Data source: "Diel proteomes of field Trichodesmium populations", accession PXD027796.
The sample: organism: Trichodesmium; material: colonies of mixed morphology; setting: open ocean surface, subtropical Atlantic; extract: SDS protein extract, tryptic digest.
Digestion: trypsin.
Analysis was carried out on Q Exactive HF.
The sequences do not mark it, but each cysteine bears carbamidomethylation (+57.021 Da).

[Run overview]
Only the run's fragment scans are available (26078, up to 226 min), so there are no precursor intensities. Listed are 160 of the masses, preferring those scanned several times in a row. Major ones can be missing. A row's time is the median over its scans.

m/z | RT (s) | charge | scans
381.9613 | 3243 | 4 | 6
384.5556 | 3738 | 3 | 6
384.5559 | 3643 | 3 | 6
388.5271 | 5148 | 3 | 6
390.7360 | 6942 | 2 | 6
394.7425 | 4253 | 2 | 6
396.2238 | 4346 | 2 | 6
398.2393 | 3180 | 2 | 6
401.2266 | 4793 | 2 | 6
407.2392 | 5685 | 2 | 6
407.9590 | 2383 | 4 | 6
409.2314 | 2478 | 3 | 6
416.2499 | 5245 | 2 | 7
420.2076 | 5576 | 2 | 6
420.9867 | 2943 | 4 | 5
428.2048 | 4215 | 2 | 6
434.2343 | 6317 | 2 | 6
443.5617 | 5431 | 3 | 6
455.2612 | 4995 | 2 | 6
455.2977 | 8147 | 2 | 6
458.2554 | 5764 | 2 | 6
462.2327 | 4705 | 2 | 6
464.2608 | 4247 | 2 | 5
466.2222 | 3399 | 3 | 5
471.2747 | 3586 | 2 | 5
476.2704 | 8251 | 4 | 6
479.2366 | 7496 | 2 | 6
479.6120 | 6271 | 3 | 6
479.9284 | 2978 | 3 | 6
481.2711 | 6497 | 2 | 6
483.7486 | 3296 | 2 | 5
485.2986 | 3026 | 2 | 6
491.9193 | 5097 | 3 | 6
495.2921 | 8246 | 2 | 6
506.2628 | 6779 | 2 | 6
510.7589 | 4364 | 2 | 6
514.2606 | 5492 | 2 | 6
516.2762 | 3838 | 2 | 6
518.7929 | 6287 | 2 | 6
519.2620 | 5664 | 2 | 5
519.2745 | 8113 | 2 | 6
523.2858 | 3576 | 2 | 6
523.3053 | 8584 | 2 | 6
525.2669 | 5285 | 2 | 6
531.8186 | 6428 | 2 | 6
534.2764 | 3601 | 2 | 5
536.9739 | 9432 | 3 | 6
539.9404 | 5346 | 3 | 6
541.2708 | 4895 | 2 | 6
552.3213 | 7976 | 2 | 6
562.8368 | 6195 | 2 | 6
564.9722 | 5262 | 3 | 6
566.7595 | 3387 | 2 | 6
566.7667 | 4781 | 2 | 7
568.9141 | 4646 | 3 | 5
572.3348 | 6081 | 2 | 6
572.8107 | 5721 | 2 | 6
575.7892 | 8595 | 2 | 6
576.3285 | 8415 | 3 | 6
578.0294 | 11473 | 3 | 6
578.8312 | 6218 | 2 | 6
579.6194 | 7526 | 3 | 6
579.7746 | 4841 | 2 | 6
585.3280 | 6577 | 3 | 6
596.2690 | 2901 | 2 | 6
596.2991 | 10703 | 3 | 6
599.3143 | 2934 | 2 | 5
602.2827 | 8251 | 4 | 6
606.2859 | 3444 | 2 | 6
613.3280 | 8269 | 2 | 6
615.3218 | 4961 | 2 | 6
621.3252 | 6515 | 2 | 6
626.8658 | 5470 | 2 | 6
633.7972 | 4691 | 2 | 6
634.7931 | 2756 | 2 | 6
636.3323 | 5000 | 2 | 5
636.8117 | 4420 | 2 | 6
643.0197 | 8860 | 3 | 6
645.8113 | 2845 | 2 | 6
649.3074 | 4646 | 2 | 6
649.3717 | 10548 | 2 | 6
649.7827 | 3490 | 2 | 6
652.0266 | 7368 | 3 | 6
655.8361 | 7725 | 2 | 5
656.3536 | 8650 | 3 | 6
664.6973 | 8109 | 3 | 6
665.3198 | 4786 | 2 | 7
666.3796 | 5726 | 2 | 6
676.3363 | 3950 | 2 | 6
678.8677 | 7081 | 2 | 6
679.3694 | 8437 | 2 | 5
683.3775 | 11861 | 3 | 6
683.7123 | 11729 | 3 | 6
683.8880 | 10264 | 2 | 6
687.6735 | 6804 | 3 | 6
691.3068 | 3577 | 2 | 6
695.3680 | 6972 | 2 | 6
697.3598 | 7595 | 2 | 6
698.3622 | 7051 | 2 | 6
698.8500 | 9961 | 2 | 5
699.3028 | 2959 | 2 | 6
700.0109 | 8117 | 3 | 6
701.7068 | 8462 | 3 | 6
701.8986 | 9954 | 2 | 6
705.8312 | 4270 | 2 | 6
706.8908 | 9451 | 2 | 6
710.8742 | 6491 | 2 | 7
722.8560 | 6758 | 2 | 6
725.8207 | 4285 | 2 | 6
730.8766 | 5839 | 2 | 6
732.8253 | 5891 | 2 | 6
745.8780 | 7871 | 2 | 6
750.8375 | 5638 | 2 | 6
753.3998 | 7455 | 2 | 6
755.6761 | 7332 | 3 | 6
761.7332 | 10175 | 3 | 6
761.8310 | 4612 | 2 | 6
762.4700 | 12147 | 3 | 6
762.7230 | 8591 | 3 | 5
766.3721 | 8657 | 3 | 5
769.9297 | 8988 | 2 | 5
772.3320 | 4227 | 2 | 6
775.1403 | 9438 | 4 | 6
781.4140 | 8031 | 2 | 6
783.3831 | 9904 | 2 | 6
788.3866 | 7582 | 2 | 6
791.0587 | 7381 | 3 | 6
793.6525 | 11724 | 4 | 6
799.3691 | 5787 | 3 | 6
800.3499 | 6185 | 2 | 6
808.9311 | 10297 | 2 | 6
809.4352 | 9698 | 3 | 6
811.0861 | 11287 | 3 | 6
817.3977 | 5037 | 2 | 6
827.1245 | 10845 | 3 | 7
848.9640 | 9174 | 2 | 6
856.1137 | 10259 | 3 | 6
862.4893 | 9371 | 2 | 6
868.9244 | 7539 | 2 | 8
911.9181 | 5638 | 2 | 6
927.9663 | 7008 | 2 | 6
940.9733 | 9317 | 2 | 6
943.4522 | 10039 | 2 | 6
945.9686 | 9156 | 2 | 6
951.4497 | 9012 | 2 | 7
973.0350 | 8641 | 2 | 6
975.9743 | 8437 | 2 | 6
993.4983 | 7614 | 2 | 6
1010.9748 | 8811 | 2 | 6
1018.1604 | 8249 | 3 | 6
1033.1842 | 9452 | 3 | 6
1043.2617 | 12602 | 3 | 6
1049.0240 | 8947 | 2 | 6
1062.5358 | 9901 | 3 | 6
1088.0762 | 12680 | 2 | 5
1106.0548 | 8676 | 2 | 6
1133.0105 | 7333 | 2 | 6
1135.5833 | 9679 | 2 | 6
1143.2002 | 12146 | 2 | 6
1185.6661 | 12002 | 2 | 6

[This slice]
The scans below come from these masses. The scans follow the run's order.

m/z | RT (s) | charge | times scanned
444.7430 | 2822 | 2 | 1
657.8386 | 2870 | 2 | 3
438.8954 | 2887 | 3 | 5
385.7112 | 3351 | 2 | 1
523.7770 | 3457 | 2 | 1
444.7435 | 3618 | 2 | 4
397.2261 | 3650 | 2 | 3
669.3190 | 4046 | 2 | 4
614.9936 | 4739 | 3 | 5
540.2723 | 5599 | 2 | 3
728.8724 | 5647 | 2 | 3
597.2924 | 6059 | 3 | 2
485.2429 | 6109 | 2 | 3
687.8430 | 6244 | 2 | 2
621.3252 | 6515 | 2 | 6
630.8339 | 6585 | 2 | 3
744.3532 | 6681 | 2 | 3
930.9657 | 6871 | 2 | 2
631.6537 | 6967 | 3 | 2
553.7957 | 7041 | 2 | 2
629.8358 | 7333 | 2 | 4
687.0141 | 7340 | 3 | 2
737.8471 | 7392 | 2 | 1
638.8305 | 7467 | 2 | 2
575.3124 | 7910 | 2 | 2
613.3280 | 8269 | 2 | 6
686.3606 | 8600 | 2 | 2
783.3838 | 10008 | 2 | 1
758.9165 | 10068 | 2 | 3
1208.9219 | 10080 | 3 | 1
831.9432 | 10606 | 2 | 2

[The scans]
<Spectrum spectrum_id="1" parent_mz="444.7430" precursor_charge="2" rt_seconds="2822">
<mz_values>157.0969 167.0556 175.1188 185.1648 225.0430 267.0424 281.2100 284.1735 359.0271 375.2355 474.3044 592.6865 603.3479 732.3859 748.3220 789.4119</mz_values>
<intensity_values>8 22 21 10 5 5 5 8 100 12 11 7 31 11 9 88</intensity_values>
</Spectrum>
Possible identities:
* VGEEVLSR: 0.99
Peak identities:
175.1188 → y1
375.2355 → y3
474.3044 → y4
603.3479 → y5
732.3859 → y6
789.4119 → y7
157.0969 → b2

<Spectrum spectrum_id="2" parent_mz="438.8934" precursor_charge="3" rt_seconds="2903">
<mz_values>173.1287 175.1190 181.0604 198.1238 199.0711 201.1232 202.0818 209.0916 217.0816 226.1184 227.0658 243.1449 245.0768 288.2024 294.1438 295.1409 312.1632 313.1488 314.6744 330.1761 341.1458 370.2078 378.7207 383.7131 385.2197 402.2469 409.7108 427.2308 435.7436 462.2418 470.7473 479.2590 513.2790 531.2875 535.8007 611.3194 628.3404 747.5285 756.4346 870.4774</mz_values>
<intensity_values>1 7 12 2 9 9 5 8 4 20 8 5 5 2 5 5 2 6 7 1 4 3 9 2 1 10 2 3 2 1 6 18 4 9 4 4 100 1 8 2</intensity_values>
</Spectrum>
Possible identities:
* EDLSNKPENIR: 0.99
Peak identities:
175.1190 → y1
288.2024 → y2
402.2469 → y3
531.2875 → y4
628.3404 → y5
314.6744 → y5^2
756.4346 → y6
378.7207 → y6^2
870.4774 → y7
435.7436 → y7^2
479.2590 → y8^2
535.8007 → y9^2
245.0768 → b2
385.2197 → y3-NH3
513.2790 → y4-H2O
611.3194 → y5-NH3
370.2078 → y6-NH3^2
427.2308 → y7-NH3^2
470.7473 → y8-NH3^2
227.0658 → b2-H2O
217.0816 → a2
173.1287 → int. LS-CO
201.1232 → int. LS
202.0818 → int. SN
243.1449 → int. NK
330.1761 → int. SNK
341.1458 → int. PEN

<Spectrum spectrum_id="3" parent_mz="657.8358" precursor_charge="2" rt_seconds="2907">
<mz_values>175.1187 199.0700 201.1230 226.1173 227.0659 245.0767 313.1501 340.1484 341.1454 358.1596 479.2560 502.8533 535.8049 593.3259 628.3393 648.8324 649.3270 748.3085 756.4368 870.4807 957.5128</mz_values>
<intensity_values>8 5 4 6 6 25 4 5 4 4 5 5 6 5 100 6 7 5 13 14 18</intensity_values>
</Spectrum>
The same neutral mass as scan 2, at another charge and at about the same time. The peaks in common include that scan's b2, y1, y5, y6, y7, y8^2 and y9^2.
Possible identities:
* EDLSNKPENIR: 0.99
Peak identities:
175.1187 → y1
628.3393 → y5
756.4368 → y6
870.4807 → y7
957.5128 → y8
479.2560 → y8^2
535.8049 → y9^2
245.0767 → b2
358.1596 → b3
227.0659 → b2-H2O
340.1484 → b3-H2O
648.8324 → p-H2O^2
649.3270 → p-NH3^2
201.1230 → int. LS
341.1454 → int. PEN

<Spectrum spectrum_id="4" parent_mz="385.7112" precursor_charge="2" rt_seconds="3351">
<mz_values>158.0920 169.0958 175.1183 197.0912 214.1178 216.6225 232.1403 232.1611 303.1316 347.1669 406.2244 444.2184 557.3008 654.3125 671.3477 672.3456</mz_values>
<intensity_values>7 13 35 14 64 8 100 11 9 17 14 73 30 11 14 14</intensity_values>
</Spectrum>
Possible identities:
* VNLPDGR: 0.99
Peak identities:
175.1183 → y1
232.1403 → y2
347.1669 → y3
444.2184 → y4
557.3008 → y5
671.3477 → y6
214.1178 → b2
158.0920 → y1-NH3
654.3125 → y6-NH3
197.0912 → b2-NH3

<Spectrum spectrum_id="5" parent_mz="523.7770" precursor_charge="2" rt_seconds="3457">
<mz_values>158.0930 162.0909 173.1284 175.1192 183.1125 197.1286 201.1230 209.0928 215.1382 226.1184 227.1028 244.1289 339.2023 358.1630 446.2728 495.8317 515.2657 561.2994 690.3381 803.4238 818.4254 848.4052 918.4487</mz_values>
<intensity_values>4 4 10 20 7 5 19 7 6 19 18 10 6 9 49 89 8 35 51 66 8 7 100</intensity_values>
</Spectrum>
Possible identities:
* KDLED(me)LGSR: 0.60
* KDLEDLGSR(me): 0.15
* none of these: 0.25
Positional isomers that this scan does not fully resolve.
Peak identities for the leading candidate:
175.1192 → y1
561.2994 → y5
690.3381 → y6
803.4238 → y7
918.4487 → y8
244.1289 → b2
158.0930 → y1-NH3
226.1184 → b2-H2O
227.1028 → b2-NH3
339.2023 → b3-H2O
515.2657 → p-NH3^2
358.1630 → int. DLE

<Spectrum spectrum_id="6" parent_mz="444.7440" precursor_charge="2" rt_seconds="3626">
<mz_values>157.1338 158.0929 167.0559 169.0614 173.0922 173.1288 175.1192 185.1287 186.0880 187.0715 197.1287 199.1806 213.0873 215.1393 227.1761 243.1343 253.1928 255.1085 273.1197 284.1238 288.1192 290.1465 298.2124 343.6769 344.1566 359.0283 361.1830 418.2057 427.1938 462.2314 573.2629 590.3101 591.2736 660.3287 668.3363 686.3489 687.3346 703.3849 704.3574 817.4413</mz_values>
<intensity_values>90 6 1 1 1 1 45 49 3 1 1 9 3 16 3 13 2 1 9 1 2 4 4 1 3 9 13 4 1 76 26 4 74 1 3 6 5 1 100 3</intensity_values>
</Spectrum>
Possible identities: no peptide assigned

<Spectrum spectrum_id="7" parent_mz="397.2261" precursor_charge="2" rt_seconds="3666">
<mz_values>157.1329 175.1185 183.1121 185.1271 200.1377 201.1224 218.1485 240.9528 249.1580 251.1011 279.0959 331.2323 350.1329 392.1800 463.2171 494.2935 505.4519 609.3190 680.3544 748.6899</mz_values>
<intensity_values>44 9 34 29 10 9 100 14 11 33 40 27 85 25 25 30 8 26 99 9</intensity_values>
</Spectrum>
Possible identities:
* IADYIAK: 0.98
Peak identities:
218.1485 → y2
331.2323 → y3
494.2935 → y4
609.3190 → y5
680.3544 → y6
185.1271 → b2
463.2171 → b4
200.1377 → y2-H2O
201.1224 → y2-NH3
157.1329 → a2
251.1011 → int. DY-CO
279.0959 → int. DY
350.1329 → int. ADY
392.1800 → int. DYI

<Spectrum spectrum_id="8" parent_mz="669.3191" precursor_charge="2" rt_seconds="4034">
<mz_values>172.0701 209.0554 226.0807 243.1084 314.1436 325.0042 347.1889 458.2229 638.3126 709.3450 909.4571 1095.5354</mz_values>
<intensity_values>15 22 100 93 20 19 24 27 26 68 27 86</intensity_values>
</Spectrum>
Possible identities:
* NQADSLAYQAEK: 0.99
Peak identities:
347.1889 → y3
638.3126 → y5
709.3450 → y6
909.4571 → y8
1095.5354 → y10
243.1084 → b2
314.1436 → b3
458.2229 → y4-NH3
226.0807 → b2-NH3

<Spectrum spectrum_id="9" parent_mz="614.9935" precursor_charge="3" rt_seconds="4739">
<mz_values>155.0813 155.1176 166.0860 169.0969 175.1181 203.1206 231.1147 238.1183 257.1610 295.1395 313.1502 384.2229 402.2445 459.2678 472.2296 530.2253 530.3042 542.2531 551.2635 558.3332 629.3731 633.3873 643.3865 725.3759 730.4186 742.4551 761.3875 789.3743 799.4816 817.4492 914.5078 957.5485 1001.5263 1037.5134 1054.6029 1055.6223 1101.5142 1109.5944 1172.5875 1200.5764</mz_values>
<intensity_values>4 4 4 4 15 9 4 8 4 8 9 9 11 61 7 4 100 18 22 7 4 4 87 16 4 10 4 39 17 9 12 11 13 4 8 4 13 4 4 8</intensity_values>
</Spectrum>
Possible identities:
* VMM(ox)RPASPGTGVIAGGAVR: 0.70
* VMM(diox)RPAAPGTGVIAGGAVR: 0.15
* none of these: 0.15
Another sequence also explains some of the peaks.
Peak identities for the leading candidate:
175.1181 → y1
402.2445 → y4
459.2678 → y5
530.3042 → y6
643.3865 → y7
742.4551 → y8
799.4816 → y9
957.5485 → y11
1054.6029 → y12
231.1147 → b2
789.3743 → b7
472.2296 → b9^2
1101.5142 → b11
551.2635 → b11^2
1200.5764 → b12
257.1610 → y2-NH3
725.3759 → b7-CH4SO
1037.5134 → b11-CH4SO
542.2531 → b11-H2O^2
203.1206 → a2
1172.5875 → a12
155.0813 → int. PG
169.0969 → int. PA
313.1502 → int. ASPG

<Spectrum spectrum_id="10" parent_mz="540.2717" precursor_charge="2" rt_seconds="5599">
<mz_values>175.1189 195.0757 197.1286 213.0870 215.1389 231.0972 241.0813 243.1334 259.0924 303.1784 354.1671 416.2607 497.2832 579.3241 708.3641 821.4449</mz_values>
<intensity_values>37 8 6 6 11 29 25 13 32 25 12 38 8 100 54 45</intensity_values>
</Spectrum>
Possible identities:
* EELEYQLR: 0.98
Peak identities:
175.1189 → y1
416.2607 → y3
579.3241 → y4
708.3641 → y5
821.4449 → y6
259.0924 → b2
241.0813 → b2-H2O
354.1671 → b3-H2O
231.0972 → a2
215.1389 → int. EL-CO
243.1334 → int. EL

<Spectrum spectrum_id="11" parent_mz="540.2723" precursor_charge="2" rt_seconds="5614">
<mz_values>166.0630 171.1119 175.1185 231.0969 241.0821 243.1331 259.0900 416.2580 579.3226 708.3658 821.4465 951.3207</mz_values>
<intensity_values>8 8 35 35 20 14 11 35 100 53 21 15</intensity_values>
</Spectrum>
Same precursor as scan 10 and at about the same time. Recurring here: that scan's b2, y1, y3, y4, y5 and y6.
Possible identities:
* EELEYQLR: 0.98
Peak identities:
175.1185 → y1
416.2580 → y3
579.3226 → y4
708.3658 → y5
821.4465 → y6
259.0900 → b2
241.0821 → b2-H2O
231.0969 → a2
243.1331 → int. EL

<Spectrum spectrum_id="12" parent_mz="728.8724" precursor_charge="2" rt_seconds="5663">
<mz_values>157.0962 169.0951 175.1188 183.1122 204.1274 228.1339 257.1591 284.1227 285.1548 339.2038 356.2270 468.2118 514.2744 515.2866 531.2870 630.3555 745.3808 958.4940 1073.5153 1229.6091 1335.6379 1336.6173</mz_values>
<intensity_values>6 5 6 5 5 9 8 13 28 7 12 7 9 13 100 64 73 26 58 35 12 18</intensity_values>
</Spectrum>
Possible identities:
* AGVGVDNVDVP(ox)AATR: 0.70
* none of these: 0.30
Peak identities:
175.1188 → y1
531.2870 → y5
630.3555 → y6
745.3808 → y7
958.4940 → y9
1073.5153 → y10
1229.6091 → y12
228.1339 → b3
285.1548 → b4
257.1591 → a4
157.0962 → int. GV

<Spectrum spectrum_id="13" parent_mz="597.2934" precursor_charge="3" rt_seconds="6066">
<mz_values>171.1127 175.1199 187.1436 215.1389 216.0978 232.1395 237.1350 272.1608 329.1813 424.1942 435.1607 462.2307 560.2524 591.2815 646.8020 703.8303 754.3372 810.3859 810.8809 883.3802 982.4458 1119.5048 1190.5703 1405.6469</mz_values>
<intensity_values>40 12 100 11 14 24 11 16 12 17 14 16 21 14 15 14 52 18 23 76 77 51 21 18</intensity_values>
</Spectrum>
Possible identities:
* GITINTAHVEYETEGR: 0.99
Peak identities:
175.1199 → y1
232.1395 → y2
462.2307 → y4
754.3372 → y6
883.3802 → y7
982.4458 → y8
1119.5048 → y9
560.2524 → y9^2
1405.6469 → y12
810.3859 → y14^2
171.1127 → b2
272.1608 → b3
187.1436 → int. IT-CO
215.1389 → int. IT
216.0978 → int. NT
237.1350 → int. HV
329.1813 → int. TIN
424.1942 → int. NTAH
810.8809 → y14^2 13C

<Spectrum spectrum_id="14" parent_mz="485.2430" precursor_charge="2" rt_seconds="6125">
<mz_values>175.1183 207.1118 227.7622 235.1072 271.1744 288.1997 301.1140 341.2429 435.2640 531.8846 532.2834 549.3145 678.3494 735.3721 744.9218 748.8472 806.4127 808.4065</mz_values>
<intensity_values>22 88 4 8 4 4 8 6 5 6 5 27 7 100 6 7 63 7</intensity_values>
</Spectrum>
Possible identities:
* YAGENFLR: 0.99
Peak identities:
175.1183 → y1
288.1997 → y2
435.2640 → y3
549.3145 → y4
678.3494 → y5
735.3721 → y6
806.4127 → y7
235.1072 → b2
271.1744 → y2-NH3
532.2834 → y4-NH3
207.1118 → a2
301.1140 → int. GEN

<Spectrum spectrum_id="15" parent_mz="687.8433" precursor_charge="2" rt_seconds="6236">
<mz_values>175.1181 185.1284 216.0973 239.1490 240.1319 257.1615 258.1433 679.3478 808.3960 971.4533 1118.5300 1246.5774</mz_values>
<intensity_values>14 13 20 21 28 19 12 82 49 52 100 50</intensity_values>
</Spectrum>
Possible identities:
* KQFYEGFVNSR: 0.99
Peak identities:
175.1181 → y1
679.3478 → y6
808.3960 → y7
971.4533 → y8
1118.5300 → y9
1246.5774 → y10
257.1615 → b2
239.1490 → b2-H2O
240.1319 → b2-NH3

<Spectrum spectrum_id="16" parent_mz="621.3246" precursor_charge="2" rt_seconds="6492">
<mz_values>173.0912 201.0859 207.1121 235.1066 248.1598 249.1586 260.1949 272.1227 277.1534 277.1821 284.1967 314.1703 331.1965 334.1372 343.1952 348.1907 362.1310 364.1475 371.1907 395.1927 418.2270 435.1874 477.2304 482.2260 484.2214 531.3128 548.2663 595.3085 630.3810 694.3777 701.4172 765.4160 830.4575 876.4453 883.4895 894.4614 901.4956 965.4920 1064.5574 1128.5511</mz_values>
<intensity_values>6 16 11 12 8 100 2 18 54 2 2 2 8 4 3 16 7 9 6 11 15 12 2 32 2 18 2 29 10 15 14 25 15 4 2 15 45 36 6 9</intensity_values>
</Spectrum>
Possible identities:
* IYAEAVLSM(ox)TK: 0.99
Peak identities:
248.1598 → y2
395.1927 → y3
482.2260 → y4
595.3085 → y5
694.3777 → y6
765.4160 → y7
894.4614 → y8
965.4920 → y9
1128.5511 → y10
277.1534 → b2
348.1907 → b3
477.2304 → b4
548.2663 → b5
331.1965 → y3-CH4SO
418.2270 → y4-CH4SO
531.3128 → y5-CH4SO
630.3810 → y6-CH4SO
701.4172 → y7-CH4SO
830.4575 → y8-CH4SO
876.4453 → y8-H2O
901.4956 → y9-CH4SO
1064.5574 → y10-CH4SO
249.1586 → a2
173.0912 → int. AE-CO
201.0859 → int. AE
207.1121 → int. YA-CO
235.1066 → int. YA
272.1227 → int. AEA
284.1967 → int. AVL
364.1475 → int. YAE
371.1907 → int. AEAV
435.1874 → int. YAEA

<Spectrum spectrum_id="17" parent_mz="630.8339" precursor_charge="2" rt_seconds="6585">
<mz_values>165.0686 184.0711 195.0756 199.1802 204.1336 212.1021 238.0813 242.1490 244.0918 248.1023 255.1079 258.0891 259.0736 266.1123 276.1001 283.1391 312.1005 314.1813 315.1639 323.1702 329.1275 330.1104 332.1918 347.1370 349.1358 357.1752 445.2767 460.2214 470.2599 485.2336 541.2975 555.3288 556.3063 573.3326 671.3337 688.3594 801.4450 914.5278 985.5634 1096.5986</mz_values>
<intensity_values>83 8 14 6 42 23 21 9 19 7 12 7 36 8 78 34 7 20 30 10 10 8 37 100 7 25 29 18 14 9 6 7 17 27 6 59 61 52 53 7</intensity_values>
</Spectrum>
Possible identities:
* MQSLIDQLQGK: 0.95
Peak identities:
204.1336 → y2
332.1918 → y3
445.2767 → y4
573.3326 → y5
688.3594 → y6
801.4450 → y7
914.5278 → y8
347.1370 → b3
460.2214 → b4
314.1813 → y3-H2O
315.1639 → y3-NH3
556.3063 → y5-NH3
671.3337 → y6-NH3
329.1275 → b3-H2O
330.1104 → b3-NH3
242.1490 → int. QL
244.0918 → int. DQ
357.1752 → int. IDQ
470.2599 → int. LIDQ
485.2336 → int. DQLQ

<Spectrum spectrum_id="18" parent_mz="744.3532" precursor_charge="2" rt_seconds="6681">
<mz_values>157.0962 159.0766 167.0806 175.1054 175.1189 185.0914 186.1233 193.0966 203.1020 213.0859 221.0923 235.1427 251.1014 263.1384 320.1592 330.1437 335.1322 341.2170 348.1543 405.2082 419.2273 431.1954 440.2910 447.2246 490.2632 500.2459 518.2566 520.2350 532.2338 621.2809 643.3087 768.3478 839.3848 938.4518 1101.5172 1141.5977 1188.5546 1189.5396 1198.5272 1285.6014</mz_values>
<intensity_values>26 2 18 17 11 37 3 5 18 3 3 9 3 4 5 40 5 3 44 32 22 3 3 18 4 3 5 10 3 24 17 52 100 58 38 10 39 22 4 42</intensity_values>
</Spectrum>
Possible identities: unidentified

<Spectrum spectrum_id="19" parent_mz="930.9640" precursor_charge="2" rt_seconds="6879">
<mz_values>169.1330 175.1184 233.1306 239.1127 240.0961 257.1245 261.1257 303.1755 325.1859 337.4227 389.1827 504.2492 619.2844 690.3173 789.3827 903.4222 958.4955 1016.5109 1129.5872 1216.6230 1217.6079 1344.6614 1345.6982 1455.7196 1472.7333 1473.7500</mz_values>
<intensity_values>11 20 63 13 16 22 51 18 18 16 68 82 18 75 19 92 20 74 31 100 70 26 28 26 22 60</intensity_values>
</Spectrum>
Possible identities:
* M(ox)IQQQSLLNVADNSGAR: 0.50
* M(ox)IQQQSILNVADNSGAR: 0.50
Mass alone cannot separate the I and L versions.
Peak identities for the leading candidate:
175.1184 → y1
303.1755 → y3
504.2492 → y5
619.2844 → y6
690.3173 → y7
789.3827 → y8
903.4222 → y9
1016.5109 → y10
1129.5872 → y11
1216.6230 → y12
1344.6614 → y13
1472.7333 → y14
261.1257 → b2
389.1827 → b3
958.4955 → b8
1455.7196 → y14-NH3
325.1859 → b3-CH4SO
233.1306 → a2
257.1245 → int. QQ

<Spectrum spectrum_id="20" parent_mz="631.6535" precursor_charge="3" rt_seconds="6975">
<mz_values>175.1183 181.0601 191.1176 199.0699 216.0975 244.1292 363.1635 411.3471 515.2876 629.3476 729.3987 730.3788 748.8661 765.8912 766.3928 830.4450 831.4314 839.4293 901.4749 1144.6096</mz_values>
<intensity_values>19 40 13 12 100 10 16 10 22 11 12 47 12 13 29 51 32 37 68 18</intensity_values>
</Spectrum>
Possible identities:
* SQFASDLDKATQNQLAR: 0.99
Peak identities:
175.1183 → y1
729.3987 → y6
830.4450 → y7
901.4749 → y8
515.2876 → y9^2
1144.6096 → y10
629.3476 → y11^2
730.3788 → y13^2
765.8912 → y14^2
839.4293 → y15^2
216.0975 → b2
363.1635 → b3
199.0699 → b2-NH3
244.1292 → int. DK

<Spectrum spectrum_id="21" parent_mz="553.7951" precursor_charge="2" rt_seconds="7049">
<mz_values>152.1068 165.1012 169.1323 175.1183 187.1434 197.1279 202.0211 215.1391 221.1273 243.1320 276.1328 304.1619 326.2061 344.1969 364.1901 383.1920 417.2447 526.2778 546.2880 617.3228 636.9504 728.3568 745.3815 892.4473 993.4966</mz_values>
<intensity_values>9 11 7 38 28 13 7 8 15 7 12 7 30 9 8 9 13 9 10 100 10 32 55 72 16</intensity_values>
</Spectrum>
Possible identities:
* LTFQAELER: 0.99
Peak identities:
175.1183 → y1
304.1619 → y2
417.2447 → y3
546.2880 → y4
617.3228 → y5
745.3815 → y6
892.4473 → y7
993.4966 → y8
215.1391 → b2
728.3568 → y6-NH3
364.1901 → y6-H2O^2
197.1279 → b2-H2O
344.1969 → b3-H2O
187.1434 → a2
243.1320 → int. EL
276.1328 → int. FQ

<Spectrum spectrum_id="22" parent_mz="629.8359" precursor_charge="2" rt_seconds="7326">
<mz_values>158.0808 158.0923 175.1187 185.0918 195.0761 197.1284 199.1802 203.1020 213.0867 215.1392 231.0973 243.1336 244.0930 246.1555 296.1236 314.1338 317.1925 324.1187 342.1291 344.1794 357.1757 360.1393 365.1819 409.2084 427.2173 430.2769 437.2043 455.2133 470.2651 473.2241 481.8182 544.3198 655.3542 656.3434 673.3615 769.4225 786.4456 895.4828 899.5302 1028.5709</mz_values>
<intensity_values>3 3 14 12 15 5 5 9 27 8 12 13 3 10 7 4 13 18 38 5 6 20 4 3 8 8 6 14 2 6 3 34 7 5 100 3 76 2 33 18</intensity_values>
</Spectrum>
Possible identities:
* ETELIENLAAR: 0.99
Peak identities:
175.1187 → y1
246.1555 → y2
317.1925 → y3
430.2769 → y4
544.3198 → y5
673.3615 → y6
786.4456 → y7
899.5302 → y8
1028.5709 → y9
231.0973 → b2
360.1393 → b3
473.2241 → b4
158.0923 → y1-NH3
655.3542 → y6-H2O
769.4225 → y7-NH3
213.0867 → b2-H2O
342.1291 → b3-H2O
455.2133 → b4-H2O
203.1020 → a2
215.1392 → int. EL-CO
243.1336 → int. EL
244.0930 → int. EN
344.1794 → int. TEL
357.1757 → int. IEN

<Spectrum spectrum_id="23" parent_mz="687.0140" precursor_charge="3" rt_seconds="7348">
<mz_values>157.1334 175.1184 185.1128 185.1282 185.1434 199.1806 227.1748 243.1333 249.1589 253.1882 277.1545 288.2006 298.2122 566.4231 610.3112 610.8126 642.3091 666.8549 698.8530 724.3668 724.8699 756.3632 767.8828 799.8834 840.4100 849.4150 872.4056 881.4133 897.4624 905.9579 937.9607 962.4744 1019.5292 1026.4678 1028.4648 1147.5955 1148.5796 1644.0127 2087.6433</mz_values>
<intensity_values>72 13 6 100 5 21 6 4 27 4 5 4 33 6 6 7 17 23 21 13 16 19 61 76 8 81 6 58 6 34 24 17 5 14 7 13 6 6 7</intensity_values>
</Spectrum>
Possible identities: none found

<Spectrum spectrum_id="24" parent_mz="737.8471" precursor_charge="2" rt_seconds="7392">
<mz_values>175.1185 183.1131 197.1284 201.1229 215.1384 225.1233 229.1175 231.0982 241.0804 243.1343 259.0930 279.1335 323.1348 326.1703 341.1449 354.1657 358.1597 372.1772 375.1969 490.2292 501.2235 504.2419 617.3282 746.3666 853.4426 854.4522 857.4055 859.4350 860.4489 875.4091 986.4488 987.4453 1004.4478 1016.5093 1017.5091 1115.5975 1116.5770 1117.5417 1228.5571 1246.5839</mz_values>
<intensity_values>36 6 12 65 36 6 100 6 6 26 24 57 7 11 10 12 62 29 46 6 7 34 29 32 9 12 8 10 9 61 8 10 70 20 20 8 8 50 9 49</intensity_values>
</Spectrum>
Possible identities:
* VEELEEELEAER: 0.99
Peak identities:
175.1185 → y1
375.1969 → y3
504.2419 → y4
617.3282 → y5
746.3666 → y6
875.4091 → y7
1004.4478 → y8
1117.5417 → y9
1246.5839 → y10
229.1175 → b2
358.1597 → b3
857.4055 → y7-H2O
986.4488 → y8-H2O
1228.5571 → y10-H2O
201.1229 → a2
215.1384 → int. EL-CO
225.1233 → int. EL-H2O
231.0982 → int. EE-CO
241.0804 → int. EE-H2O
243.1343 → int. EL
259.0930 → int. EE
354.1657 → int. EEL-H2O
372.1772 → int. EEL
987.4453 → y8-H2O 13C

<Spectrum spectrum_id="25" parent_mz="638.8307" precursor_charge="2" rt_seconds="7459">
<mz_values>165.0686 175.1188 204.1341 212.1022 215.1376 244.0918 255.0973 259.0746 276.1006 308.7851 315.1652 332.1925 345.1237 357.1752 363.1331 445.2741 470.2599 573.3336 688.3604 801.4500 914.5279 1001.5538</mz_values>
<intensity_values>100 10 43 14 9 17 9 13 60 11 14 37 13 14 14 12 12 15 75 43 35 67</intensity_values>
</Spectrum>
Relative to scan 17, this peptide measures about 15.99 Da heavier. The peaks in common include that scan's y2, y3, y4, y5, y6, y7 and y8. Moved by the same mass: that scan's b3 to 363.1331.
Possible identities:
* M(ox)QSLIDQLQGK: 0.99
Peak identities:
204.1341 → y2
332.1925 → y3
445.2741 → y4
573.3336 → y5
688.3604 → y6
801.4500 → y7
914.5279 → y8
1001.5538 → y9
276.1006 → b2
363.1331 → b3
315.1652 → y3-NH3
212.1022 → b2-CH4SO
259.0746 → b2-NH3
345.1237 → b3-H2O
244.0918 → int. DQ
357.1752 → int. IDQ
470.2599 → int. LIDQ

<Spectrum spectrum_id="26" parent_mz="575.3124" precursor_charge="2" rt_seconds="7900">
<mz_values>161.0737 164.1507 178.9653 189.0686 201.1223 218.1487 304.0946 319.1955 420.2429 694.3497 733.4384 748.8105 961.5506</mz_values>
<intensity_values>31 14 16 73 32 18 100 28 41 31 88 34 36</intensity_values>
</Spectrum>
Possible identities:
* GMDISIITTAK: 0.99
Peak identities:
218.1487 → y2
319.1955 → y3
420.2429 → y4
733.4384 → y7
961.5506 → y9
189.0686 → b2
304.0946 → b3
201.1223 → y2-NH3
161.0737 → a2

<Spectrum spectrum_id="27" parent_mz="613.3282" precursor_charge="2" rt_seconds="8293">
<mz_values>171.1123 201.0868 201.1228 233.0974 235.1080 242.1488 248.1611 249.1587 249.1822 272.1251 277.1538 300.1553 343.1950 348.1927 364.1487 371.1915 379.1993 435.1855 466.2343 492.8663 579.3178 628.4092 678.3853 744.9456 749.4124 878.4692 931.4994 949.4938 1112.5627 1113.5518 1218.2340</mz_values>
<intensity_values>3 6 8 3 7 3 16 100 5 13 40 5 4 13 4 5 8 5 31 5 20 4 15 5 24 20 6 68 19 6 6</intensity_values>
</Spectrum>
Relative to scan 16, the neutral mass is about 15.99 Da lighter. Recurring here: scan 16's b2, b3 and y2. Shifted by that mass: that scan's y3 to 379.1993, y4 to 466.2343, y5 to 579.3178, y6 to 678.3853, y7 to 749.4124.
Possible identities:
* IYAEAVLSMTK: 0.99
Peak identities:
248.1611 → y2
379.1993 → y3
466.2343 → y4
579.3178 → y5
678.3853 → y6
749.4124 → y7
878.4692 → y8
949.4938 → y9
1112.5627 → y10
277.1538 → b2
348.1927 → b3
931.4994 → y9-H2O
249.1587 → a2
171.1123 → int. AV
201.0868 → int. AE
201.1228 → int. LS
233.0974 → int. MT
235.1080 → int. YA
272.1251 → int. AEA
300.1553 → int. EAV
364.1487 → int. YAE
371.1915 → int. AEAV
435.1855 → int. YAEA

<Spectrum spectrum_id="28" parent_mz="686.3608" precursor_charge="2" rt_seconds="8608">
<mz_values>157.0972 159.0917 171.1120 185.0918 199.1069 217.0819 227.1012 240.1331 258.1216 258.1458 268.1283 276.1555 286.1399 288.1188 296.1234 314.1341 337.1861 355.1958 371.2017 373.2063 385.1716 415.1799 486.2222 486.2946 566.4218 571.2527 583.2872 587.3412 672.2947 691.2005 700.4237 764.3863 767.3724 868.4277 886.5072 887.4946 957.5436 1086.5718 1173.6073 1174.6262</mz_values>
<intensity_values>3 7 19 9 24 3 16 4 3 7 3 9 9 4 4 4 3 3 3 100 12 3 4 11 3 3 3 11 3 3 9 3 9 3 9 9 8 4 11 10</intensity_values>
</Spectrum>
Possible identities:
* TPSEAWLTIPEK: 0.99
Peak identities:
276.1555 → y2
373.2063 → y3
486.2946 → y4
587.3412 → y5
700.4237 → y6
886.5072 → y7
957.5436 → y8
1086.5718 → y9
1173.6073 → y10
199.1069 → b2
286.1399 → b3
415.1799 → b4
486.2222 → b5
672.2947 → b6
355.1958 → y3-H2O
268.1283 → b3-H2O
767.3724 → b7-H2O
868.4277 → b8-H2O
171.1120 → a2
258.1458 → a3
157.0972 → int. PS-CO
185.0918 → int. PS
217.0819 → int. SE
227.1012 → int. PE
258.1216 → int. AW
288.1188 → int. SEA
296.1234 → int. PSE-H2O
314.1341 → int. PSE
385.1716 → int. PSEA
571.2527 → int. PSEAW
159.0917 → immonium W

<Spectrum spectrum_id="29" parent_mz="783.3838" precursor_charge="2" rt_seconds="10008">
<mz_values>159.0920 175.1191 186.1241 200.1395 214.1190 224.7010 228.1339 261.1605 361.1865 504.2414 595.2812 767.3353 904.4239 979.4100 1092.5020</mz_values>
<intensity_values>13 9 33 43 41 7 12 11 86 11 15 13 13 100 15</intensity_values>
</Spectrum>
Possible identities:
* NVFLLPDGN(deam)GEFSR: 0.98
Peak identities:
175.1191 → y1
595.2812 → y5
767.3353 → y7
979.4100 → y9
1092.5020 → y10
214.1190 → b2
361.1865 → b3
186.1241 → a2
261.1605 → int. FL

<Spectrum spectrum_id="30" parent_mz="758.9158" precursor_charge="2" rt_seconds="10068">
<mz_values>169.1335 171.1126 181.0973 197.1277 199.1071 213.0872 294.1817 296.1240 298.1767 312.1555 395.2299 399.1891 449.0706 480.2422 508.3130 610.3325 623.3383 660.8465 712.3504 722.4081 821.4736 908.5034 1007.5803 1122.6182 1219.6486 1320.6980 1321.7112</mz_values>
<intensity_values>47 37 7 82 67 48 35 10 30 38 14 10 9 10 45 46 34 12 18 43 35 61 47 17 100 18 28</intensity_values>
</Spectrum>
Possible identities:
* VPTPDVSVVDLTFK: 0.99
Peak identities:
294.1817 → y2
508.3130 → y4
623.3383 → y5
722.4081 → y6
821.4736 → y7
908.5034 → y8
1007.5803 → y9
1219.6486 → y11
610.3325 → y11^2
1320.6980 → y12
660.8465 → y12^2
197.1277 → b2
298.1767 → b3
395.2299 → b4
1122.6182 → b11
169.1335 → a2
171.1126 → int. PT-CO
181.0973 → int. PT-H2O
199.1071 → int. PT
213.0872 → int. PD
312.1555 → int. PDV
399.1891 → int. PDVS
1321.7112 → y12 13C

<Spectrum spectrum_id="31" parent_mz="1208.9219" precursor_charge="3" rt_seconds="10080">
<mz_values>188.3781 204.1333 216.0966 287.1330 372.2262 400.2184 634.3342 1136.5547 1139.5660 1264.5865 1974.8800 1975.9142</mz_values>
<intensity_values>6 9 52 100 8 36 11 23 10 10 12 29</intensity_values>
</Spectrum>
Possible identities:
* SQALIDGAATAVYNKFPYTTTM(ox)QGPNYASTEIGK: 0.60
* none of these: 0.40
Peak identities:
204.1333 → y2
634.3342 → y6
1136.5547 → y11
1974.8800 → y18
216.0966 → b2
287.1330 → b3
400.2184 → b4
1264.5865 → b24-H2O^2

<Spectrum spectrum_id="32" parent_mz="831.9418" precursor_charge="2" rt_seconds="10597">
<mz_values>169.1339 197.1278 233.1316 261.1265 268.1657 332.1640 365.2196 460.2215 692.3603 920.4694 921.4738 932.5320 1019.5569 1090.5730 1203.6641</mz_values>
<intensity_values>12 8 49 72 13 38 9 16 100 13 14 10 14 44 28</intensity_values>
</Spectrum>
Possible identities:
* M(ox)LAQLAVLDPETFAK: 0.99
Peak identities:
365.2196 → y3
692.3603 → y6
920.4694 → y8
1090.5730 → y10
1203.6641 → y11
261.1265 → b2
332.1640 → b3
460.2215 → b4
197.1278 → b2-CH4SO
268.1657 → b3-CH4SO
233.1316 → a2
921.4738 → y8 13C

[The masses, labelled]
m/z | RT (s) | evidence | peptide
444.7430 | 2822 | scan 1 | VGEEVLSR
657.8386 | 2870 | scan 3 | EDLSNKPENIR
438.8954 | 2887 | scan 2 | EDLSNKPENIR
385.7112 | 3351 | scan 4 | VNLPDGR
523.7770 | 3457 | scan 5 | KDLED(me)LGSR (uncertain)
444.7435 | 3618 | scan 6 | unknown
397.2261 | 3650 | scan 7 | IADYIAK
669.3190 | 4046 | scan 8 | NQADSLAYQAEK
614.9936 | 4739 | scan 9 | VMM(ox)RPASPGTGVIAGGAVR (uncertain)
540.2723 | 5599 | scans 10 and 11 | EELEYQLR
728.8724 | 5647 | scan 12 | AGVGVDNVDVP(ox)AATR (uncertain)
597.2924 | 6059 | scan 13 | GITINTAHVEYETEGR
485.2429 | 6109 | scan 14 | YAGENFLR
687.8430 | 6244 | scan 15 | KQFYEGFVNSR
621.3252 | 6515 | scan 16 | IYAEAVLSM(ox)TK
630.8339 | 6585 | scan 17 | MQSLIDQLQGK
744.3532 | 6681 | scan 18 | unknown
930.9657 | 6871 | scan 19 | M(ox)IQQQSLLNVADNSGAR (I or L uncertain)
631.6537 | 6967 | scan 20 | SQFASDLDKATQNQLAR
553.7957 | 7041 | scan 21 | LTFQAELER
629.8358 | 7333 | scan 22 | ETELIENLAAR
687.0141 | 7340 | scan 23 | unknown
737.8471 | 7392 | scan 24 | VEELEEELEAER
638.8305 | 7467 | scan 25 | M(ox)QSLIDQLQGK
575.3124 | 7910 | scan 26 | GMDISIITTAK
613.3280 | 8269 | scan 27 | IYAEAVLSMTK
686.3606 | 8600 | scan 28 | TPSEAWLTIPEK
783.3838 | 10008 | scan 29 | NVFLLPDGN(deam)GEFSR
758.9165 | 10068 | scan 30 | VPTPDVSVVDLTFK
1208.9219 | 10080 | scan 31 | SQALIDGAATAVYNKFPYTTTM(ox)QGPNYASTEIGK (uncertain)
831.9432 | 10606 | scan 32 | M(ox)LAQLAVLDPETFAK